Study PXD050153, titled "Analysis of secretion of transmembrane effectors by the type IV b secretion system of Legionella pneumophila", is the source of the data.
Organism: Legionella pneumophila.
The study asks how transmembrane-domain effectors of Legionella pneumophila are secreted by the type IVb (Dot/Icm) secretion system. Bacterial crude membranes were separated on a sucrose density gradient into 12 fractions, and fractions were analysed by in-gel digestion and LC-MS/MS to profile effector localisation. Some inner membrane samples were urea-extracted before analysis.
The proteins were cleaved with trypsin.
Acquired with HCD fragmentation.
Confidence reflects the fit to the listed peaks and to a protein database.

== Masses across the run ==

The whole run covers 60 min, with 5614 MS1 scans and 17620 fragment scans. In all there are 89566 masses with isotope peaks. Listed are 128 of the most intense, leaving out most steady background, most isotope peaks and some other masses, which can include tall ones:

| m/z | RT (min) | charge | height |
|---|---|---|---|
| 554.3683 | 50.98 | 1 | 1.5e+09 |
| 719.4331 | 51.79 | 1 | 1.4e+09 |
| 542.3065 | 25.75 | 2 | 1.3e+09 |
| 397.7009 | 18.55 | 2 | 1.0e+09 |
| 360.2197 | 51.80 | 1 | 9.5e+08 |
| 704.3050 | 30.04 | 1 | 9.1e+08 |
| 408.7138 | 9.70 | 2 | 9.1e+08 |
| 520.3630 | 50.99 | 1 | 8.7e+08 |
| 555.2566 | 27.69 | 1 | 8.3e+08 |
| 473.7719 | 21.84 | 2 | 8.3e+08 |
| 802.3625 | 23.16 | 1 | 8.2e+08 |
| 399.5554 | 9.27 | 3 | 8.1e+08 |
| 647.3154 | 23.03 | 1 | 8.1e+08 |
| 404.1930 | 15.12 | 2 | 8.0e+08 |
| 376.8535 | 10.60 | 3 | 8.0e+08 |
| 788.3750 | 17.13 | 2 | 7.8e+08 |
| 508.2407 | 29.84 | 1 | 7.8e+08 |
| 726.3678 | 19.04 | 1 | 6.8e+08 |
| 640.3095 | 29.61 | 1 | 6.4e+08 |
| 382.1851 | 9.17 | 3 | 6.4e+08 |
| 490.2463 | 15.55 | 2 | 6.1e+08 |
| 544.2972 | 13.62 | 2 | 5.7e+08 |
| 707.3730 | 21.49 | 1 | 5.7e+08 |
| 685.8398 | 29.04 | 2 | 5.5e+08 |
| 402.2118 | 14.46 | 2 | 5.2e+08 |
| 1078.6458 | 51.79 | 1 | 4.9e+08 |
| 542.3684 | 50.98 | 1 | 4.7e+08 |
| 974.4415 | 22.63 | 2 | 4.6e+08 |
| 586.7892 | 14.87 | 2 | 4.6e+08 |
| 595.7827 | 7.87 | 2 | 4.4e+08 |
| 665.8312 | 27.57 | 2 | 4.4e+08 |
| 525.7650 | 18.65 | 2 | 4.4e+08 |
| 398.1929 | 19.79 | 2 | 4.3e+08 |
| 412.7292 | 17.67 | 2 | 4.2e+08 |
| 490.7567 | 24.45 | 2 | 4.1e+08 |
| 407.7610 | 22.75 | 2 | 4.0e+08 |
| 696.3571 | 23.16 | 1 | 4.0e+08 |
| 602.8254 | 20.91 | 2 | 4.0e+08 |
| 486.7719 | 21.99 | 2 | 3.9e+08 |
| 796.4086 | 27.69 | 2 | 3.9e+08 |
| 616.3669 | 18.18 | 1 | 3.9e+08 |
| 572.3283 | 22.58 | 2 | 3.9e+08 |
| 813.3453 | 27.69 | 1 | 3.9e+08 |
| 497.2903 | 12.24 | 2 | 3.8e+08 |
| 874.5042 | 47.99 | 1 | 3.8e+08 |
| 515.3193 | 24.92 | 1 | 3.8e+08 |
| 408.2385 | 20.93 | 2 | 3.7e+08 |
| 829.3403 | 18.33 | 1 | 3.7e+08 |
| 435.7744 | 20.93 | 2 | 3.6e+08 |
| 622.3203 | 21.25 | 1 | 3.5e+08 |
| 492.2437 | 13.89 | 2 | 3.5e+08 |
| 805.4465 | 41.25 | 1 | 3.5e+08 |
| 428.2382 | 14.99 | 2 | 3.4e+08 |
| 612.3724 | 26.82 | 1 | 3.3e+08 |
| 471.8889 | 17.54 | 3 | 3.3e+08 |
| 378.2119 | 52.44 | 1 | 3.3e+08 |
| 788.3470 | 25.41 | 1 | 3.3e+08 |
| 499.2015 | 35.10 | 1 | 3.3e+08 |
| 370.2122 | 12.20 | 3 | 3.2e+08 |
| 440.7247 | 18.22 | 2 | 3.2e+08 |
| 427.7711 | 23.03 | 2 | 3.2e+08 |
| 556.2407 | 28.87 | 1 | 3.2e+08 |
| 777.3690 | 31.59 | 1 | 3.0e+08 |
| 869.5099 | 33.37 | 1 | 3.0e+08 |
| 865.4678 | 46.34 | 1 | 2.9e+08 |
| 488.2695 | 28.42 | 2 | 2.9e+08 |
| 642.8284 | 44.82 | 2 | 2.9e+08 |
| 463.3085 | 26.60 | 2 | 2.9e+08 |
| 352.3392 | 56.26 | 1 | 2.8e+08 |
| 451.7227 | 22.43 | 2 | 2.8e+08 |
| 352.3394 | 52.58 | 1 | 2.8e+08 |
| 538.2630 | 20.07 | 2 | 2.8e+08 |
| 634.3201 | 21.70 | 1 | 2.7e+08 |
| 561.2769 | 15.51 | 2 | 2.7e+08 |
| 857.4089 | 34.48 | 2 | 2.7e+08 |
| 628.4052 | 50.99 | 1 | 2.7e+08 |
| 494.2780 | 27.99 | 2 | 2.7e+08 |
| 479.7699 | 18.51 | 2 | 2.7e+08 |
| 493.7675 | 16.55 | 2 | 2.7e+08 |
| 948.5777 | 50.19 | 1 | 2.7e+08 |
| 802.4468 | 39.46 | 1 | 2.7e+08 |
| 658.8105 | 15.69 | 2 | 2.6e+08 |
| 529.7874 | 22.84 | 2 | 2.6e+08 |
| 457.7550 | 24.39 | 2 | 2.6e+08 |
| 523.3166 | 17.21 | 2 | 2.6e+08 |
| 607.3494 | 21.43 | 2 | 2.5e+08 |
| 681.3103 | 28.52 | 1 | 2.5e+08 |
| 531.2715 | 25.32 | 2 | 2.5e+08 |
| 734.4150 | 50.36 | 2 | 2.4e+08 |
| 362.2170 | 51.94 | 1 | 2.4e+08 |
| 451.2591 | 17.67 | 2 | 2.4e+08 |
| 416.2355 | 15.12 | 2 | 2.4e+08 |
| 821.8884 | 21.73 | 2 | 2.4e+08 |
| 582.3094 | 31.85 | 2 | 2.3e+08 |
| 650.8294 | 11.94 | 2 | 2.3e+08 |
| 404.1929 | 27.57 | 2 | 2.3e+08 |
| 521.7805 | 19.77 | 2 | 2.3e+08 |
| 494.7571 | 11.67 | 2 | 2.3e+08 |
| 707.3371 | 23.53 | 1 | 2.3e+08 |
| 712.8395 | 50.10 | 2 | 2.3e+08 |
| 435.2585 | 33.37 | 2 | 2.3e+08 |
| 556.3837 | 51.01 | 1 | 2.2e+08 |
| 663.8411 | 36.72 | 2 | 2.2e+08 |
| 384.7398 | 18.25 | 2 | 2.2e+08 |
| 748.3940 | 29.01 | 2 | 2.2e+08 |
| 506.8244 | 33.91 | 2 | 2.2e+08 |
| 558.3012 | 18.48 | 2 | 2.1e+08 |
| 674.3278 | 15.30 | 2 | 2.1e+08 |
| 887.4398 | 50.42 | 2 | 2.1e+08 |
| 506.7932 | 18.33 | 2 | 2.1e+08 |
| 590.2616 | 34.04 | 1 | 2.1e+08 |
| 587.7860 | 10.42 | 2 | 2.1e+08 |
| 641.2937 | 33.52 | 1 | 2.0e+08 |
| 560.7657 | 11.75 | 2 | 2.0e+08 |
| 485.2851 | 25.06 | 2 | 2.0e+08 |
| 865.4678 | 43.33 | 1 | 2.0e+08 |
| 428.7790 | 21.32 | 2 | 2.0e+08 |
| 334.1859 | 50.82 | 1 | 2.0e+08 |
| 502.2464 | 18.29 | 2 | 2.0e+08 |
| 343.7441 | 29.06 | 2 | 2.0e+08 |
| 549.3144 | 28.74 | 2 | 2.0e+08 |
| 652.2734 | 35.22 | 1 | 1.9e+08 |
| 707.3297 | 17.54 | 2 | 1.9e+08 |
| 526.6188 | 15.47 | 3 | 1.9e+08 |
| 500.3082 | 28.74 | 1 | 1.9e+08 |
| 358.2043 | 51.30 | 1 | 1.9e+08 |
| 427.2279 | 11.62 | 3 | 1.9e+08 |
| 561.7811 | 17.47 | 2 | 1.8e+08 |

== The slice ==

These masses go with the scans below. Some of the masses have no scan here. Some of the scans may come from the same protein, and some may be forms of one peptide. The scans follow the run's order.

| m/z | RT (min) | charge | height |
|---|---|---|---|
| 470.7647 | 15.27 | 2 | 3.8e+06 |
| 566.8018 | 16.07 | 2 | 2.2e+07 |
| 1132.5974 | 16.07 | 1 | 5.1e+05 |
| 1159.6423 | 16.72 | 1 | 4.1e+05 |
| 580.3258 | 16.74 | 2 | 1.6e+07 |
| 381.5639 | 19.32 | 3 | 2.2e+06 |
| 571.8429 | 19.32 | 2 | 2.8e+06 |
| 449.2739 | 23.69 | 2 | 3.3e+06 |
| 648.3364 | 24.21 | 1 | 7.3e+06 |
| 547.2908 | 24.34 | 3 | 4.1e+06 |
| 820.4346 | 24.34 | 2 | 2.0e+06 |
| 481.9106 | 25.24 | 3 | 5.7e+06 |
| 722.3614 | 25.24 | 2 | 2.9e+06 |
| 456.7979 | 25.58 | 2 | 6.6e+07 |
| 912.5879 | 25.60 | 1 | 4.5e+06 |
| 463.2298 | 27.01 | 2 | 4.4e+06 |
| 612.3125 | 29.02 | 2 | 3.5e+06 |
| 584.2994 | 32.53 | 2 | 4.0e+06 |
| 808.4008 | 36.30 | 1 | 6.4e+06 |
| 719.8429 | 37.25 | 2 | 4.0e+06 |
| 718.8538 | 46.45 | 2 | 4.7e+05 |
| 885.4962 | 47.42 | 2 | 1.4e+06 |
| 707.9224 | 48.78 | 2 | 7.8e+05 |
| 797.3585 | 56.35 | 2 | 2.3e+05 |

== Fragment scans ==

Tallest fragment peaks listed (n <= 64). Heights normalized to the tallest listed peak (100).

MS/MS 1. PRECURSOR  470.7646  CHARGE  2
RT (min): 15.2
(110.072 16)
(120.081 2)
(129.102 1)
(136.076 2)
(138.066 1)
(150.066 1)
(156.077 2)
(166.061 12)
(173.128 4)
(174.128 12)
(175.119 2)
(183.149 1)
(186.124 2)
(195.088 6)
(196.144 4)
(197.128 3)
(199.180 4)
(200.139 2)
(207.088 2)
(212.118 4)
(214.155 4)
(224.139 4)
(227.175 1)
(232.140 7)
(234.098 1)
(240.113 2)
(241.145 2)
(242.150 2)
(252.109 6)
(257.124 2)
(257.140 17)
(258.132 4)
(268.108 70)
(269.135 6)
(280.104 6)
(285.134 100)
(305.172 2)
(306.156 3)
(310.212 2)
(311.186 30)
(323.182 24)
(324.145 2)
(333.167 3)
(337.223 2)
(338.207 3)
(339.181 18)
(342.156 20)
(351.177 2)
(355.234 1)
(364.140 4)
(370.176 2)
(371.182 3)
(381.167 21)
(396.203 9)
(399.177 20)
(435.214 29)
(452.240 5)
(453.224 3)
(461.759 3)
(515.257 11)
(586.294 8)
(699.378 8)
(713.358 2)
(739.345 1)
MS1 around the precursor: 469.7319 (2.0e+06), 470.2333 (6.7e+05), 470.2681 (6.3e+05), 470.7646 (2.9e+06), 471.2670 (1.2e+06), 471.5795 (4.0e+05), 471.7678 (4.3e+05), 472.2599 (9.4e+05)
Annotated peaks: 175.119 [y1 +R] | 232.140 [y2 +G] | 515.257 [y5 +PAD] | 258.132 [y5++] | 586.294 [y6 +A] | 699.378 [y7 +I] | 242.150 [b2 +QL] | 355.234 [b3 +I] | 285.134 [y6-NH3++] | 224.139 [b2-H2O] | 337.223 [b3-H2O] | 338.207 [b3-NH3] | 214.155 [a2] | 461.759 [parent-H2O++]
Match: QLIAPADGR (confidence 98%)
From: Efflux RND transporter periplasmic adaptor subunit (JBK99_10345, A0AAN5Q124)

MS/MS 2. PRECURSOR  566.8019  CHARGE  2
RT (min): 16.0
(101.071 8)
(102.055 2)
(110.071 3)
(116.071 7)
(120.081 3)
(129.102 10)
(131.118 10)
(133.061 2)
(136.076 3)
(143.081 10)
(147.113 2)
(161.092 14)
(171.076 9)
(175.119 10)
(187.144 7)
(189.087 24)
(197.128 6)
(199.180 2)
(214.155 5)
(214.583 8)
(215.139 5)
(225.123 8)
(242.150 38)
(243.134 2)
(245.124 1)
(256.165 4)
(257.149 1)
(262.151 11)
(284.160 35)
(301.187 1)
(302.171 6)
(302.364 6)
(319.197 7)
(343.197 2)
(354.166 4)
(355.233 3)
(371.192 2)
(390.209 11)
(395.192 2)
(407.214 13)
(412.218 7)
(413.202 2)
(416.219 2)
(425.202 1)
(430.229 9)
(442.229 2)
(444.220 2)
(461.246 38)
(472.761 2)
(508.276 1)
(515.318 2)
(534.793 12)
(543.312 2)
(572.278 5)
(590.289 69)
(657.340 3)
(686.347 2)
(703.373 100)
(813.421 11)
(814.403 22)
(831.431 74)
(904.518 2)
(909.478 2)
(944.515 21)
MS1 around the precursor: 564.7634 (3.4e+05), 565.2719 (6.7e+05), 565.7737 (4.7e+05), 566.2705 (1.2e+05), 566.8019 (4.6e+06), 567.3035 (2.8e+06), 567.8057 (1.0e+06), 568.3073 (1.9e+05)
Annotated peaks: 175.119 [y1 +R] | 262.151 [y2 +S] | 390.209 [y3 +Q] | 461.246 [y4 +A] | 590.289 [y5 +E] | 703.373 [y6 +L] | 831.431 [y7 +Q] | 416.219 [y7++] | 944.515 [y8 +I] | 472.761 [y8++] | 189.087 [b2 +ST] | 302.171 [b3 +I] | 430.229 [b4 +Q] | 543.312 [b5 +L] | 245.124 [y2-NH3] | 444.220 [y4-NH3] | 572.278 [y5-H2O] | 686.347 [y6-NH3] | 813.421 [y7-H2O] | 814.403 [y7-NH3] | 407.214 [y7-H2O++] | 171.076 [b2-H2O] | 284.160 [b3-H2O] | 412.218 [b4-H2O] | 413.202 [b4-NH3] | 161.092 [a2] | 515.318 [a5] | 187.144 [int TI-CO] | 197.128 [int TI-H2O] | 214.155 [int IQ-CO] | 215.139 [int TI] | 225.123 [int LE-H2O] | 242.150 [int IQ] | 243.134 [int LE] | 343.197 [int TIQ] | 355.233 [int IQL] | 371.192 [int QLE] | 442.229 [int QLEA] | 101.071 [imm Q] | 102.055 [imm E]
Match: STIQLEAQSR (confidence 99%)
From: Large ribosomal subunit protein bL25 (rplY, Q5ZS67)

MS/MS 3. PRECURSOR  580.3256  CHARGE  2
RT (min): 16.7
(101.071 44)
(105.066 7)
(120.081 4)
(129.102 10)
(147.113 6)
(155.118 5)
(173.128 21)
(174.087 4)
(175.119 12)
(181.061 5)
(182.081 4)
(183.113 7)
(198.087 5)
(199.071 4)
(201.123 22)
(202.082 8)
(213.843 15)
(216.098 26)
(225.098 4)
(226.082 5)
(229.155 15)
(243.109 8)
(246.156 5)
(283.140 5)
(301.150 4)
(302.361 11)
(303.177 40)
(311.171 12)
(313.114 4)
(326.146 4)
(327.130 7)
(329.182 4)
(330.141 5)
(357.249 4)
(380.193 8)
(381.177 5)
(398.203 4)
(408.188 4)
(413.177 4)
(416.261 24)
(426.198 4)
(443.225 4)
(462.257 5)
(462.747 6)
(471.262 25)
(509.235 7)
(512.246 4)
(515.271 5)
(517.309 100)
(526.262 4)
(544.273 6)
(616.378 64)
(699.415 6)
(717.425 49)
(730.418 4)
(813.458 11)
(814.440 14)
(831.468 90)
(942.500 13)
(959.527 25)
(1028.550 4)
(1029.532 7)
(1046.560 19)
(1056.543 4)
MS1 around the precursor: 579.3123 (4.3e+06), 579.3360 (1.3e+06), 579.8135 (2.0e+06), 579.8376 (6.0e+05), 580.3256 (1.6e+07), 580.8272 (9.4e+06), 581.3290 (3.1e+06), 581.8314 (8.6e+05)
Annotated peaks: 175.119 [y1 +R] | 246.156 [y2 +A] | 303.177 [y3 +G] | 416.261 [y4 +I] | 517.309 [y5 +T] | 616.378 [y6 +V] | 717.425 [y7 +T] | 831.468 [y8 +N] | 959.527 [y9 +Q] | 1046.560 [y10 +S] | 201.123 [b2 +LS] | 329.182 [b3 +Q] | 443.225 [b4 +N] | 544.273 [b5 +T] | 699.415 [y7-H2O] | 813.458 [y8-H2O] | 814.440 [y8-NH3] | 942.500 [y9-NH3] | 471.262 [y9-H2O++] | 1028.550 [y10-H2O] | 1029.532 [y10-NH3] | 515.271 [y10-NH3++] | 183.113 [b2-H2O] | 311.171 [b3-H2O] | 426.198 [b4-NH3] | 526.262 [b5-H2O] | 173.128 [a2] | 198.087 [int SQ-H2O] | 216.098 [int SQ] | 243.109 [int QN] | 330.141 [int SQN] | 101.071 [imm Q]
Match: LSQNTVTIGAR (confidence 99%)
From: Efflux RND transporter periplasmic adaptor subunit (JBK99_10345, A0AAN5Q124)

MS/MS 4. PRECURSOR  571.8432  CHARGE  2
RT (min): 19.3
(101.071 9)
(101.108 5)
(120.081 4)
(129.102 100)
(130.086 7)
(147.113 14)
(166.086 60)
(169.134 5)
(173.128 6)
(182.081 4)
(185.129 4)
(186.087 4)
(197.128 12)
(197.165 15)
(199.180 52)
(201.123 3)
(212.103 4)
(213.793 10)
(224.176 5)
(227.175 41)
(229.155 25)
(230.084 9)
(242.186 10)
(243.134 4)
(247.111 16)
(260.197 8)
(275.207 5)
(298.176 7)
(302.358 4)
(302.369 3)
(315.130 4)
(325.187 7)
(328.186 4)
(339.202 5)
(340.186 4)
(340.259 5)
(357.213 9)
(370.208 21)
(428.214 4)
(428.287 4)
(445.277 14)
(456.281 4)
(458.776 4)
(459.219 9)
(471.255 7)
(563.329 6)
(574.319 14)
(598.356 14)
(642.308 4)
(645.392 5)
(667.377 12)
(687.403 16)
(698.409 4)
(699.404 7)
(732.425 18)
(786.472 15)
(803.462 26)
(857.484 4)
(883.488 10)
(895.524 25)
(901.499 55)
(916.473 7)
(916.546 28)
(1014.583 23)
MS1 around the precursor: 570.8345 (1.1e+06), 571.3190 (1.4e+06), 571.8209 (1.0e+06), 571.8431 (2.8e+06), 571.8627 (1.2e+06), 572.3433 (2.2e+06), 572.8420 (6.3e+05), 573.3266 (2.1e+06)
Annotated peaks: 147.113 [y1 +K] | 260.197 [y2 +I] | 445.277 [y4 +GQ] | 574.319 [y5 +E] | 687.403 [y6 +I] | 786.472 [y7 +V] | 901.499 [y8 +D] | 1014.583 [y9 +I] | 242.186 [b2 +KI] | 357.213 [b3 +D] | 456.281 [b4 +V] | 698.409 [b6 +IE] | 883.488 [b8 +GQ] | 129.102 [y1-H2O] | 130.086 [y1-NH3] | 224.176 [b2-H2O] | 339.202 [b3-H2O] | 340.186 [b3-NH3] | 101.108 [a1] | 428.287 [a4] | 563.329 [parent-NH3++] | 315.130 [int EGQ] | 328.186 [int IDV] | 428.214 [int IEGQ] | 101.071 [imm Q]
Match: KIDVIEGQIK (confidence 99%)
From: DUF4349 domain-containing protein (C3928_05830, A0A2S6F279)

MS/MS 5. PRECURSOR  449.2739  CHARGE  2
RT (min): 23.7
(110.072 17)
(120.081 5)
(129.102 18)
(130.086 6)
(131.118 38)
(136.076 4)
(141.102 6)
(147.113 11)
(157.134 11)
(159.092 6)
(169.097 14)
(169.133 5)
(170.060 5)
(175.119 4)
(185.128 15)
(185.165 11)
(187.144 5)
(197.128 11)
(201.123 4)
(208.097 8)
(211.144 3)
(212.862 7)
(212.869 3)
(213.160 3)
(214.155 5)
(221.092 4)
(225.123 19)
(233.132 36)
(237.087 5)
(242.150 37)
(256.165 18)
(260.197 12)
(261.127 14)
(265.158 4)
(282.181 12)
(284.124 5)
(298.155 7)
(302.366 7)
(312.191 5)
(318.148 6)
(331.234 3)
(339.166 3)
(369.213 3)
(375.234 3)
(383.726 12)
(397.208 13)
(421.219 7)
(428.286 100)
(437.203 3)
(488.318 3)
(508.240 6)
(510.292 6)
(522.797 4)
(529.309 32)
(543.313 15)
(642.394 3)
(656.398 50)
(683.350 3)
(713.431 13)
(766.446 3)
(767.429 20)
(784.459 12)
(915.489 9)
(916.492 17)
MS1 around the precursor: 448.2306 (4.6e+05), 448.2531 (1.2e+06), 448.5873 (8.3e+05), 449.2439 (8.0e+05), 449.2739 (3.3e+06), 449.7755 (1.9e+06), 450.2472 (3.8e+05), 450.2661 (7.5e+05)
Annotated peaks: 147.113 [y1 +K] | 260.197 [y2 +I] | 331.234 [y3 +A] | 428.286 [y4 +P] | 543.313 [y5 +D] | 656.398 [y6 +I] | 784.459 [y7 +Q] | 242.150 [b2 +LQ] | 129.102 [y1-H2O] | 130.086 [y1-NH3] | 766.446 [y7-H2O] | 767.429 [y7-NH3] | 383.726 [y7-H2O++] | 225.123 [b2-NH3] | 214.155 [a2] | 141.102 [int PA-CO] | 157.134 [int AI-CO] | 169.097 [int PA] | 185.128 [int AI] | 282.181 [int PAI] | 284.124 [int DPA] | 397.208 [int IDPA]
Match: LQIDPAIK (confidence 99%)
From: DUF4349 domain-containing protein (C3928_05830, A0A2S6F279)

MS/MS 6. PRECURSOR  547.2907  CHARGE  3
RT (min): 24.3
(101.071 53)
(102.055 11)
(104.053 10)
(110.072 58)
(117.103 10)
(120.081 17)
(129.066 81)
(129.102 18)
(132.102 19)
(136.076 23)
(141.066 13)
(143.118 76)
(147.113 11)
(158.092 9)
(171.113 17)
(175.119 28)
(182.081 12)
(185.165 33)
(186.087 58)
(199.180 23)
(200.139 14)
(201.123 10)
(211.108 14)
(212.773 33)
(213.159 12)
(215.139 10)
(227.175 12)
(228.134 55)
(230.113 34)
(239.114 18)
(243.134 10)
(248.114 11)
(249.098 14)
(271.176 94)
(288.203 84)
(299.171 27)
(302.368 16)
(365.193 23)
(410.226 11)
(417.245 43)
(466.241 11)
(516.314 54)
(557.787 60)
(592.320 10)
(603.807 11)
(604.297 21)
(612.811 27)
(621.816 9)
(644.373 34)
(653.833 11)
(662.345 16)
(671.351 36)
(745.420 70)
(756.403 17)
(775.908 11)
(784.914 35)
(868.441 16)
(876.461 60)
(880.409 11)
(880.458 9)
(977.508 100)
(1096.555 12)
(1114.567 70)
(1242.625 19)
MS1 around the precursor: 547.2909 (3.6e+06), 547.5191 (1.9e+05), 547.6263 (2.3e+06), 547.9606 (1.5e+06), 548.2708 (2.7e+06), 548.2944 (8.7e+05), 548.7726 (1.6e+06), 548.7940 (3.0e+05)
Annotated peaks: 175.119 [y1 +R] | 288.203 [y2 +I] | 417.245 [y3 +E] | 516.314 [y4 +V] | 644.373 [y5 +Q] | 745.420 [y6 +T] | 876.461 [y7 +M] | 977.508 [y8 +T] | 1114.567 [y9 +H] | 557.787 [y9++] | 1242.625 [y10 +Q] | 621.816 [y10++] | 671.351 [y11++ +V] | 756.403 [y13++ +GI] | 784.914 [y14++ +G] | 129.066 [b2 +AG] | 186.087 [b3 +G] | 299.171 [b4 +I] | 271.176 [y2-NH3] | 1096.555 [y9-H2O] | 612.811 [y10-H2O++] | 662.345 [y11-H2O++] | 775.908 [y14-H2O++] | 101.071 [a2] | 158.092 [a3] | 143.118 [int GI-CO] | 171.113 [int GI] | 185.165 [int IV-CO] | 200.139 [int VQ-CO] | 213.159 [int IV] | 215.139 [int EI-CO] | 228.134 [int VQ] | 230.113 [int TQ] | 239.114 [int HT] | 243.134 [int EI] | 365.193 [int VQH] | 466.241 [int VQHT] | 102.055 [imm E] | 104.053 [imm M] | 110.072 [imm H]
Match: AGGIVQHTMTQVEIR (confidence 99%)
From: Large ribosomal subunit protein bL25 (rplY, Q5ZS67)

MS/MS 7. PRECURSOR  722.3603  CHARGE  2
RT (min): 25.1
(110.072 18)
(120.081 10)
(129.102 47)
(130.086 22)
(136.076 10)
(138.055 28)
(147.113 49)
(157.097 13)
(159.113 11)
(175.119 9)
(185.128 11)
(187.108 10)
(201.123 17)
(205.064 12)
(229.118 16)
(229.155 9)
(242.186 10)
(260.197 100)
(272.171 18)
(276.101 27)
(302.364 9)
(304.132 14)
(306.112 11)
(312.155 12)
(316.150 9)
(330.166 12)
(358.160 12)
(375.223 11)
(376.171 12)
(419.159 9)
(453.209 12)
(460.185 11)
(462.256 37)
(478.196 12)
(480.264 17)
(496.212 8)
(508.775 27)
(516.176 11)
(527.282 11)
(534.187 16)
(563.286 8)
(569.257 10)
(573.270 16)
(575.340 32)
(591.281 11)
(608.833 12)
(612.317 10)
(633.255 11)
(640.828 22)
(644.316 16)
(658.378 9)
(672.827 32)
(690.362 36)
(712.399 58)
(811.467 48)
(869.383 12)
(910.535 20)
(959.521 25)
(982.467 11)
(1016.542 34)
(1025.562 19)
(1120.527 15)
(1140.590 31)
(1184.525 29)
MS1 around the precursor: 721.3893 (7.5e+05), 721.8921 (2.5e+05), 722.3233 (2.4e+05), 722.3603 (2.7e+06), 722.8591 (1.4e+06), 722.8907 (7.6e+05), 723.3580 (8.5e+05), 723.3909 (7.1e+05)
Annotated peaks: 147.113 [y1 +K] | 260.197 [y2 +L] | 375.223 [y3 +D] | 462.256 [y4 +S] | 575.340 [y5 +L] | 712.399 [y6 +H] | 811.467 [y7 +V] | 910.535 [y8 +V] | 1025.562 [y9 +D] | 1140.590 [y10 +D] | 644.316 [y11++ +M(ox)] | 672.827 [y12++ +G] | 157.097 [b2 +VG] | 304.132 [b3 +M(ox)] | 419.159 [b4 +D] | 534.187 [b5 +D] | 633.255 [b6 +V] | 869.383 [b8 +VH] | 982.467 [b9 +L] | 1184.525 [b11 +SD] | 130.086 [y1-NH3] | 242.186 [y2-H2O] | 612.317 [y11-CH4SO++] | 640.828 [y12-CH4SO++] | 516.176 [b5-H2O] | 569.257 [b6-CH4SO] | 1120.527 [b11-CH4SO] | 129.102 [a2] | 690.362 [parent-CH4SO++] | 201.123 [int LS] | 205.064 [int GM(ox)] | 229.118 [int DL] | 316.150 [int LSD] | 453.209 [int HLSD] | 110.072 [imm H]
Match: VGM(ox)DDVVHLSDLK (confidence 99%)
From: Large ribosomal subunit protein bL25 (rplY, Q5ZS67)

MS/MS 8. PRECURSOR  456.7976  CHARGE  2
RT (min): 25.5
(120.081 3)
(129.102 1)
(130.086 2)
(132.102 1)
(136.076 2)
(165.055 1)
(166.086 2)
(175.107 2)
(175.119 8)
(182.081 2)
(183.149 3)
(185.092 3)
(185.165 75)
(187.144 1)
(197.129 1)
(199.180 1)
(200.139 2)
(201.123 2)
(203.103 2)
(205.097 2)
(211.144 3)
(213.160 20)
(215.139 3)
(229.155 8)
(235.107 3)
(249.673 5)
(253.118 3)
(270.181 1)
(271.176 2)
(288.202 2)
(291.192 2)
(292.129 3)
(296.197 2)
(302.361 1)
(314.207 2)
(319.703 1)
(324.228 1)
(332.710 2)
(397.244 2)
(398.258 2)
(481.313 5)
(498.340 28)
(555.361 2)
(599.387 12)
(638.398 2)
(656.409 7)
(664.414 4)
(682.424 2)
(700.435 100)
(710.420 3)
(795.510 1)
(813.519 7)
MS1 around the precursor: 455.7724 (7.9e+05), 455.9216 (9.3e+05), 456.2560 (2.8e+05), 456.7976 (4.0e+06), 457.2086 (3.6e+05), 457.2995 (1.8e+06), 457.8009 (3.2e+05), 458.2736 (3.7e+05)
Annotated peaks: 175.119 [y1 +R] | 288.202 [y2 +L] | 498.340 [y4 +PI] | 249.673 [y4++] | 599.387 [y5 +T] | 700.435 [y6 +T] | 813.519 [y7 +I] | 213.160 [b2 +VI] | 314.207 [b3 +T] | 271.176 [y2-NH3] | 481.313 [y4-NH3] | 291.192 [y5-H2O++] | 682.424 [y6-H2O] | 795.510 [y7-H2O] | 398.258 [y7-H2O++] | 296.197 [b3-H2O] | 397.244 [b4-H2O] | 185.165 [a2] | 175.107 [int TT-CO] | 183.149 [int PI-CO] | 185.092 [int TT-H2O] | 187.144 [int IT-CO] | 197.129 [int IT-H2O] | 203.103 [int TT] | 211.144 [int PI] | 215.139 [int IT] | 324.228 [int PIL]
Match: VITTPILR (confidence 99%)
From: YggT family protein (JBJ86_13095, A0AAN5PHR5)

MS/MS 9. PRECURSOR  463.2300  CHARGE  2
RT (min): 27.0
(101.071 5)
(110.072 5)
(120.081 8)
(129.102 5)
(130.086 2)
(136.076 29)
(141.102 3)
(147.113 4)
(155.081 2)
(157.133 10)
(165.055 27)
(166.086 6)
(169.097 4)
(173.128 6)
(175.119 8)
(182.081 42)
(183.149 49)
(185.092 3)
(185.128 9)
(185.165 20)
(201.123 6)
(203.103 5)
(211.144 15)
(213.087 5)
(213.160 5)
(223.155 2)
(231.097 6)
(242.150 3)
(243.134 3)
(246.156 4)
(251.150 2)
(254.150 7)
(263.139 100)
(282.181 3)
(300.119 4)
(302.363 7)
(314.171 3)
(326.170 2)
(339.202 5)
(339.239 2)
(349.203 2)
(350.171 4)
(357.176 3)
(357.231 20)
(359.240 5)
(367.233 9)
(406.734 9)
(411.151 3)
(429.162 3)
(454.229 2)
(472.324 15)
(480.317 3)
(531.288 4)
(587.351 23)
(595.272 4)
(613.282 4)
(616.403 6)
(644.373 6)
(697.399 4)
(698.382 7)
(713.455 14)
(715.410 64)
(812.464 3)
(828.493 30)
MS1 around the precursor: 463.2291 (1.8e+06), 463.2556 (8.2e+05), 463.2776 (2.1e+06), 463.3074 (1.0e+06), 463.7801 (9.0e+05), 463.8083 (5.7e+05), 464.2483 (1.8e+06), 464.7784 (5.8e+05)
Annotated peaks: no assignments
Match: no peptide assigned

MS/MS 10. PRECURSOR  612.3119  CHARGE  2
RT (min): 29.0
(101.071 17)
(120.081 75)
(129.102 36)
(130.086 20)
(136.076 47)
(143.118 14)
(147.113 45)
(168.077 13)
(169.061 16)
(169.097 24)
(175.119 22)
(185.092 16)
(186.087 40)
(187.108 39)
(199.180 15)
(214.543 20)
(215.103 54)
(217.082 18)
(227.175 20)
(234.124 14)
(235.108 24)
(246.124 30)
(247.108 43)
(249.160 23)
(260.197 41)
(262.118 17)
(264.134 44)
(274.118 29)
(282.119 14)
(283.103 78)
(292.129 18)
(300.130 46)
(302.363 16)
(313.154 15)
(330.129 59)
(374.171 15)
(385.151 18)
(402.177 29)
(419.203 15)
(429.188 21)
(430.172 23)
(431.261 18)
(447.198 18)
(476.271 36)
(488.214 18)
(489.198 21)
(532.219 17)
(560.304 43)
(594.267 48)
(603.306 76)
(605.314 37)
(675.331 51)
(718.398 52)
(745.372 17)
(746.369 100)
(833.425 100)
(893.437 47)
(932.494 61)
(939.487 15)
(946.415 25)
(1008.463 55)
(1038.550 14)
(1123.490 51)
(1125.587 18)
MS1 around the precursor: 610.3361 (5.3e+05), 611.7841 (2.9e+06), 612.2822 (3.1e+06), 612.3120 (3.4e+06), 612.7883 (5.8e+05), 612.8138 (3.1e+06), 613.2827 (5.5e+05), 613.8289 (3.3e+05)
Annotated peaks: 147.113 [y1 +K] | 260.197 [y2 +L] | 476.271 [y4 +SE] | 605.314 [y5 +E] | 718.398 [y6 +L] | 833.425 [y7 +D] | 932.494 [y8 +V] | 292.129 [b2 +QY] | 129.102 [y1-H2O] | 130.086 [y1-NH3] | 274.118 [b2-H2O] | 374.171 [b3-NH3] | 488.214 [b4-H2O] | 489.198 [b4-NH3] | 946.415 [b8-H2O] | 101.071 [a1] | 264.134 [a2] | 603.306 [parent-H2O++] | 136.076 [imm Y]
Match: QYVDLESELK (confidence 99%)
From: DUF4349 domain-containing protein (C3928_05830, A0A2S6F279)

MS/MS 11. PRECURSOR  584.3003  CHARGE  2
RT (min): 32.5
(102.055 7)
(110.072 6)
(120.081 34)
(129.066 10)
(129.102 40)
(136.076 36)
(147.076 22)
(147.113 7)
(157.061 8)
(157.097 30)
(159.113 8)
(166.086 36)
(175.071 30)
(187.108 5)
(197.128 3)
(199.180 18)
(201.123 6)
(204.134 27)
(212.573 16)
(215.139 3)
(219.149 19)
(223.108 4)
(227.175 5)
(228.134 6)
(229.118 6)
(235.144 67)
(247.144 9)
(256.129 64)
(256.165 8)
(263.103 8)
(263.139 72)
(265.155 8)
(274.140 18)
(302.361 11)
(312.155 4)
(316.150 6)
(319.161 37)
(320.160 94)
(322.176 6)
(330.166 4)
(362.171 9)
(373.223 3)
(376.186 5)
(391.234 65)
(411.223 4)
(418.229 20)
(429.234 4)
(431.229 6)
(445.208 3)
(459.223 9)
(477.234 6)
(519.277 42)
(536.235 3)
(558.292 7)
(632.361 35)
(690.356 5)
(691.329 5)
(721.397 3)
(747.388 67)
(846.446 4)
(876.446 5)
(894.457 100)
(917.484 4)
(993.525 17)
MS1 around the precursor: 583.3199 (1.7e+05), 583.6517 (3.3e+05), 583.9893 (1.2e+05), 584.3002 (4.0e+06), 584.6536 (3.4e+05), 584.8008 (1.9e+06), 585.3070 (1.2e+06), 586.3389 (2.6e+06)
Annotated peaks: 147.113 [y1 +K] | 204.134 [y2 +G] | 319.161 [y3 +D] | 418.229 [y4 +V] | 519.277 [y5 +T] | 632.361 [y6 +I] | 747.388 [y7 +D] | 894.457 [y8 +F] | 993.525 [y9 +V] | 175.071 [b2 +SS] | 274.140 [b3 +V] | 536.235 [b5 +FD] | 129.102 [y1-H2O] | 187.108 [y2-NH3] | 876.446 [y8-H2O] | 157.061 [b2-H2O] | 256.129 [b3-H2O] | 147.076 [a2] | 197.128 [int IT-H2O] | 201.123 [int TV] | 215.139 [int IT] | 219.149 [int VF-CO] | 229.118 [int DI] | 247.144 [int VF] | 263.103 [int FD] | 312.155 [int DIT-H2O] | 316.150 [int TVD] | 330.166 [int DIT] | 362.171 [int VFD] | 376.186 [int FDI] | 429.234 [int DITV] | 477.234 [int FDIT] | 120.081 [imm F]
Match: SSVFDITVDGK (confidence 99%)
From: Large ribosomal subunit protein bL25 (rplY, Q5ZS67)

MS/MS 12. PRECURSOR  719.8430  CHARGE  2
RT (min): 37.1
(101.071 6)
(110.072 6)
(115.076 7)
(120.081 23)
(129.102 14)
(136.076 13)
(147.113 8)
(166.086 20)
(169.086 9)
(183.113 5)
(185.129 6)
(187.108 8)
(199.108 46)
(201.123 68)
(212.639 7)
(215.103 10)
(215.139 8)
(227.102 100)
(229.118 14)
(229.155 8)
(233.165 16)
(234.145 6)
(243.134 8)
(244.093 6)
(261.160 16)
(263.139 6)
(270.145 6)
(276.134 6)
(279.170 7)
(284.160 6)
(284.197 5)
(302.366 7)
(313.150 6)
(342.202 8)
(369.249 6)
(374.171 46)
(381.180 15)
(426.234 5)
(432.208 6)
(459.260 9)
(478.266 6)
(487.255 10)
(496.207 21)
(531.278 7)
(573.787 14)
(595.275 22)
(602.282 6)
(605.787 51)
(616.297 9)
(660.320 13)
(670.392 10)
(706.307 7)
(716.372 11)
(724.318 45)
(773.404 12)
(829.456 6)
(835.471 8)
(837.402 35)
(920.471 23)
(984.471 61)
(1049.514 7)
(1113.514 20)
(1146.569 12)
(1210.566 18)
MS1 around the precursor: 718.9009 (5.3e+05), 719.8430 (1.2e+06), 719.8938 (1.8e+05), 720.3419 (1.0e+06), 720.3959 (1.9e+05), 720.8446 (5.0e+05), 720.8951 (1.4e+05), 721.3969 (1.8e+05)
Annotated peaks: 147.113 [y1 +K] | 234.145 [y2 +S] | 381.180 [y3 +M(ox)] | 496.207 [y4 +D] | 595.275 [y5 +V] | 724.318 [y6 +E] | 837.402 [y7 +I] | 984.471 [y8 +F] | 1113.514 [y9 +E] | 1210.566 [y10 +P] | 605.787 [y10++] | 229.118 [b2 +DL] | 602.282 [b5 +PEF] | 129.102 [y1-H2O] | 432.208 [y4-CH4SO] | 531.278 [y5-CH4SO] | 660.320 [y6-CH4SO] | 706.307 [y6-H2O] | 773.404 [y7-CH4SO] | 920.471 [y8-CH4SO] | 1049.514 [y9-CH4SO] | 1146.569 [y10-CH4SO] | 573.787 [y10-CH4SO++] | 201.123 [a2] | 187.108 [int VD-CO] | 199.108 [int PE-CO] | 215.103 [int VD] | 215.139 [int IE-CO] | 227.102 [int PE] | 233.165 [int FI-CO] | 243.134 [int IE] | 261.160 [int FI] | 342.202 [int IEV] | 374.171 [int PEF] | 487.255 [int LPEF] | 616.297 [int PEFIE] | 120.081 [imm F]
Match: DLPEFIEVDM(ox)SK (confidence 99%)
From: Large ribosomal subunit protein bL25 (rplY, Q5ZS67)

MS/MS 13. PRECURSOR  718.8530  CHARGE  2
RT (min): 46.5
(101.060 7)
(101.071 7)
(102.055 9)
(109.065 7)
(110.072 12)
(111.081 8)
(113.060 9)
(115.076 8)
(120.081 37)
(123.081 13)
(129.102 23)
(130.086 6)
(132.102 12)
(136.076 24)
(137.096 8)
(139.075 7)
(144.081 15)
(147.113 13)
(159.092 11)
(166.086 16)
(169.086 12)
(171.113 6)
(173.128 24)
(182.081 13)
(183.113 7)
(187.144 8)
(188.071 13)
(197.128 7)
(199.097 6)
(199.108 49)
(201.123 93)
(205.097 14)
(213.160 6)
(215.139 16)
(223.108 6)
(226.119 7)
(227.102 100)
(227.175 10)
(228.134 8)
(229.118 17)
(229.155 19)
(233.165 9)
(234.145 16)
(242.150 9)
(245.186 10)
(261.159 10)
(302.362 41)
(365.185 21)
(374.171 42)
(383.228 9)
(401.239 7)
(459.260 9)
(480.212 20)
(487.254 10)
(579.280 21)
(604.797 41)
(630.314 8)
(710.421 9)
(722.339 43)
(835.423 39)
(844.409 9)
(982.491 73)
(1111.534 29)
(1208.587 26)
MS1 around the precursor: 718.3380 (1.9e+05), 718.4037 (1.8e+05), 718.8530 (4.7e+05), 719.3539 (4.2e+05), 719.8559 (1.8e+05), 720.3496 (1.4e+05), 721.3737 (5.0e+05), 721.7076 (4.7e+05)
Against scan 12, this peptide measures about 1.98 Da lighter. Recurring here: scan 12's b2, y1 and y2. Shifted by that mass: scan 12's y6 to 722.339, y7 to 835.423, y8 to 982.491, y9 to 1111.534, y10 to 1208.587.
Annotated peaks: 147.113 [y1 +K] | 234.145 [y2 +S] | 365.185 [y3 +M] | 480.212 [y4 +D] | 579.280 [y5 +V] | 722.339 [y6 +E(me)] | 835.423 [y7 +I] | 982.491 [y8 +F] | 1111.534 [y9 +E] | 1208.587 [y10 +P] | 604.797 [y10++] | 229.118 [b2 +DL] | 129.102 [y1-H2O] | 130.086 [y1-NH3] | 201.123 [a2] | 199.108 [int PE-CO] | 227.102 [int PE] | 233.165 [int FI-CO] | 261.159 [int FI] | 374.171 [int PEF] | 487.254 [int LPEF] | 630.314 [int PEFIE(me)] | 102.055 [imm E] | 120.081 [imm F]
Match: DLPEFIE(me)VDMSK (confidence 90%)
From: Large ribosomal subunit protein bL25 (rplY, Q5ZS67)

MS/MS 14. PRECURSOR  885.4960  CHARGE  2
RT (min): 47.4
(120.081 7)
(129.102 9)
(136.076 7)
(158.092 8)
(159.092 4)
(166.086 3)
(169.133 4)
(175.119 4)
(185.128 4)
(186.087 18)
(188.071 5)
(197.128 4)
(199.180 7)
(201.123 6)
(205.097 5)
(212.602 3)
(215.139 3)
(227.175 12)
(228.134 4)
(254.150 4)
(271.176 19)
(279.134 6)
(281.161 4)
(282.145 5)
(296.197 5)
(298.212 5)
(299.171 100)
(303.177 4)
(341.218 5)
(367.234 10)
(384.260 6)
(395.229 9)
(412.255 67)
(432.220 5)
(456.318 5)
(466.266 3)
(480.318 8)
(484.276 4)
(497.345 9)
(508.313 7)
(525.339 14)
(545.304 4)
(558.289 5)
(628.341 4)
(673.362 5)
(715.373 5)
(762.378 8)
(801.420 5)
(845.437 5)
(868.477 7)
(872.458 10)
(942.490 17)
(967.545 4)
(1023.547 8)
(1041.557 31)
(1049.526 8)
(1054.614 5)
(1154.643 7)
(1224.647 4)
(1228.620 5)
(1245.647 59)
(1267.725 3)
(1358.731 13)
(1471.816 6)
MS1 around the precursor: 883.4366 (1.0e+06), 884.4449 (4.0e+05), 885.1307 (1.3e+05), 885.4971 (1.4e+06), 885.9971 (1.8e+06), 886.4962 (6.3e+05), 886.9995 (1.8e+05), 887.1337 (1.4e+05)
Annotated peaks: 205.097 [y1 +W] | 762.378 [y6] | 1049.526 [y9 +SSI] | 1245.647 [y11 +PV] | 1358.731 [y12 +L] | 1471.816 [y13 +L] | 186.087 [b2 +NA] | 299.171 [b3 +L] | 412.255 [b4 +L] | 525.339 [b5 +L] | 1228.620 [y11-NH3] | 281.161 [b3-H2O] | 282.145 [b3-NH3] | 395.229 [b4-NH3] | 508.313 [b5-NH3] | 158.092 [a2] | 271.176 [a3] | 384.260 [a4] | 497.345 [a5] | 169.133 [int PV-CO] | 185.128 [int AL] | 197.128 [int PV] | 199.180 [int LL-CO] | 201.123 [int SI] | 227.175 [int LL] | 298.212 [int ALL] | 484.276 [int PVSSI] | 159.092 [imm W]
Match: NALLLPVSSISENKVW (confidence 90%)
From: Efflux RND transporter periplasmic adaptor subunit (JBK99_10345, A0AAN5Q124)

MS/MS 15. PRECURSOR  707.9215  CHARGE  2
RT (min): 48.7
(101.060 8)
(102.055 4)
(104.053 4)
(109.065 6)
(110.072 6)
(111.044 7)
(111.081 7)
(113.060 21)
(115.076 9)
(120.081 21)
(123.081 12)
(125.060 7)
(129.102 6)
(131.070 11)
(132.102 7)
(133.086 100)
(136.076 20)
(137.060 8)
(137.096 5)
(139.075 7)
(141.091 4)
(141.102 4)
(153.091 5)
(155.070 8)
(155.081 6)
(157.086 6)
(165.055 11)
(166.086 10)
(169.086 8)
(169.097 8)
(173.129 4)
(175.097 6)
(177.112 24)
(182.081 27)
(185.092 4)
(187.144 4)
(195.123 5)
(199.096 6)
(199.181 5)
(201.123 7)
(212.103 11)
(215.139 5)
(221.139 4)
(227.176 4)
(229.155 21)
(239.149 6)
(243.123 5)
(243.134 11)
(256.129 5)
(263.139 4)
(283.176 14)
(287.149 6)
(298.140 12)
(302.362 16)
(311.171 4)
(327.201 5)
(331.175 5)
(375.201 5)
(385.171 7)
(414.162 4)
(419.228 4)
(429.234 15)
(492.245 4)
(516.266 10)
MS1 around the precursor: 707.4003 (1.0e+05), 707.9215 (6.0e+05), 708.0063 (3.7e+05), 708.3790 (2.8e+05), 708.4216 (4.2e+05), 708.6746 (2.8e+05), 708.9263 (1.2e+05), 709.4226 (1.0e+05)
Annotated peaks: no assignments
Match: unassigned

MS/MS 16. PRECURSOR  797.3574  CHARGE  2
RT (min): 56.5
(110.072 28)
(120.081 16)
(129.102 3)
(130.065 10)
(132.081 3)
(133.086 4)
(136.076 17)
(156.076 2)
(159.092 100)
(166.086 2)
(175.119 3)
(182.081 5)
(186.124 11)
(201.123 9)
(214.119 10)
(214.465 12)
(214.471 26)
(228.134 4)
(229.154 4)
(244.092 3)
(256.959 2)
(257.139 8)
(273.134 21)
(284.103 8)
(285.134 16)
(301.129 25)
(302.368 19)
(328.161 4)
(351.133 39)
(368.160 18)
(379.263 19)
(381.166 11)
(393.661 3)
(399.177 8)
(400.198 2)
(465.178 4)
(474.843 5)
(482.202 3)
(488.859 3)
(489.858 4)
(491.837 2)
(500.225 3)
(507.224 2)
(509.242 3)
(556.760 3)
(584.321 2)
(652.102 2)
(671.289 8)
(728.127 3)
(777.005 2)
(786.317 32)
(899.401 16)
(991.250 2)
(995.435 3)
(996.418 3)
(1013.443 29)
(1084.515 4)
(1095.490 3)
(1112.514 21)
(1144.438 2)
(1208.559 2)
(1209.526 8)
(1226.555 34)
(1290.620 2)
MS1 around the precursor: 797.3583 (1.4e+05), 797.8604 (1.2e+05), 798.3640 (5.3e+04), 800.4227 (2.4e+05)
Annotated peaks: no assignments
Match: no peptide assigned

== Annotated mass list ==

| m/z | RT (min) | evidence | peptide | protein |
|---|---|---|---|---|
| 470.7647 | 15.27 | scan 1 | QLIAPADGR | Efflux RND transporter periplasmic adaptor subunit (A0AAN5Q124) |
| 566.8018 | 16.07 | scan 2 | STIQLEAQSR | rplY |
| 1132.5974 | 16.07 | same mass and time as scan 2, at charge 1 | STIQLEAQSR | rplY |
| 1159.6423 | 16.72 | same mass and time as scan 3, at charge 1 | LSQNTVTIGAR | Efflux RND transporter periplasmic adaptor subunit (A0AAN5Q124) |
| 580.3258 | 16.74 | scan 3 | LSQNTVTIGAR | Efflux RND transporter periplasmic adaptor subunit (A0AAN5Q124) |
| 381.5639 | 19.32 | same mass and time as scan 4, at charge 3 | KIDVIEGQIK | DUF4349 domain-containing protein (A0A2S6F279) |
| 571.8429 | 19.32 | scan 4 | KIDVIEGQIK | DUF4349 domain-containing protein (A0A2S6F279) |
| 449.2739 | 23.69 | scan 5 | LQIDPAIK | DUF4349 domain-containing protein (A0A2S6F279) |
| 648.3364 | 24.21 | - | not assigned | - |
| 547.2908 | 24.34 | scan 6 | AGGIVQHTMTQVEIR | rplY |
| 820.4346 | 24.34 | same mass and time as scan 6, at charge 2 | AGGIVQHTMTQVEIR | rplY |
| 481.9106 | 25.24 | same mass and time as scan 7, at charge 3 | VGM(ox)DDVVHLSDLK | rplY |
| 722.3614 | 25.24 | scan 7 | VGM(ox)DDVVHLSDLK | rplY |
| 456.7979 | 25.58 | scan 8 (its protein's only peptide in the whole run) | VITTPILR | YggT family protein (A0AAN5PHR5) (rests on one peptide) |
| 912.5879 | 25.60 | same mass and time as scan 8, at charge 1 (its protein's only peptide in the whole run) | VITTPILR | YggT family protein (A0AAN5PHR5) (rests on one peptide) |
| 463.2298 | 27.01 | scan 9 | not assigned | - |
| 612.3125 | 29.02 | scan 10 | QYVDLESELK | DUF4349 domain-containing protein (A0A2S6F279) |
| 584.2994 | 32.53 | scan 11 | SSVFDITVDGK | rplY |
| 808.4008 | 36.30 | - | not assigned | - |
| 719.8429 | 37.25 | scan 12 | DLPEFIEVDM(ox)SK | rplY |
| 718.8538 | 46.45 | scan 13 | DLPEFIE(me)VDMSK | rplY |
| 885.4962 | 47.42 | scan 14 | NALLLPVSSISENKVW | Efflux RND transporter periplasmic adaptor subunit (A0AAN5Q124) |
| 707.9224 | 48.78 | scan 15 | not assigned | - |
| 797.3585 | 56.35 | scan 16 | not assigned | - |

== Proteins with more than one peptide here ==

- Scans 1, 3 and 14: 3 peptides of Efflux RND transporter periplasmic adaptor subunit (JBK99_10345, A0AAN5Q124). These scans cover residues 151-159, 265-280 and 288-298 of its 338 residues.
- Scans 2, 6, 7, 11, 12 and 13: 5 peptides of Large ribosomal subunit protein bL25 (rplY, Q5ZS67). These scans cover residues 2-11, 61-71, 122-136 and 141-165 of its 219 residues.
- Scans 4, 5 and 10: 3 peptides of DUF4349 domain-containing protein (C3928_05830, A0A2S6F279). These scans cover residues 161-170, 205-214 and 229-236 of its 301 residues.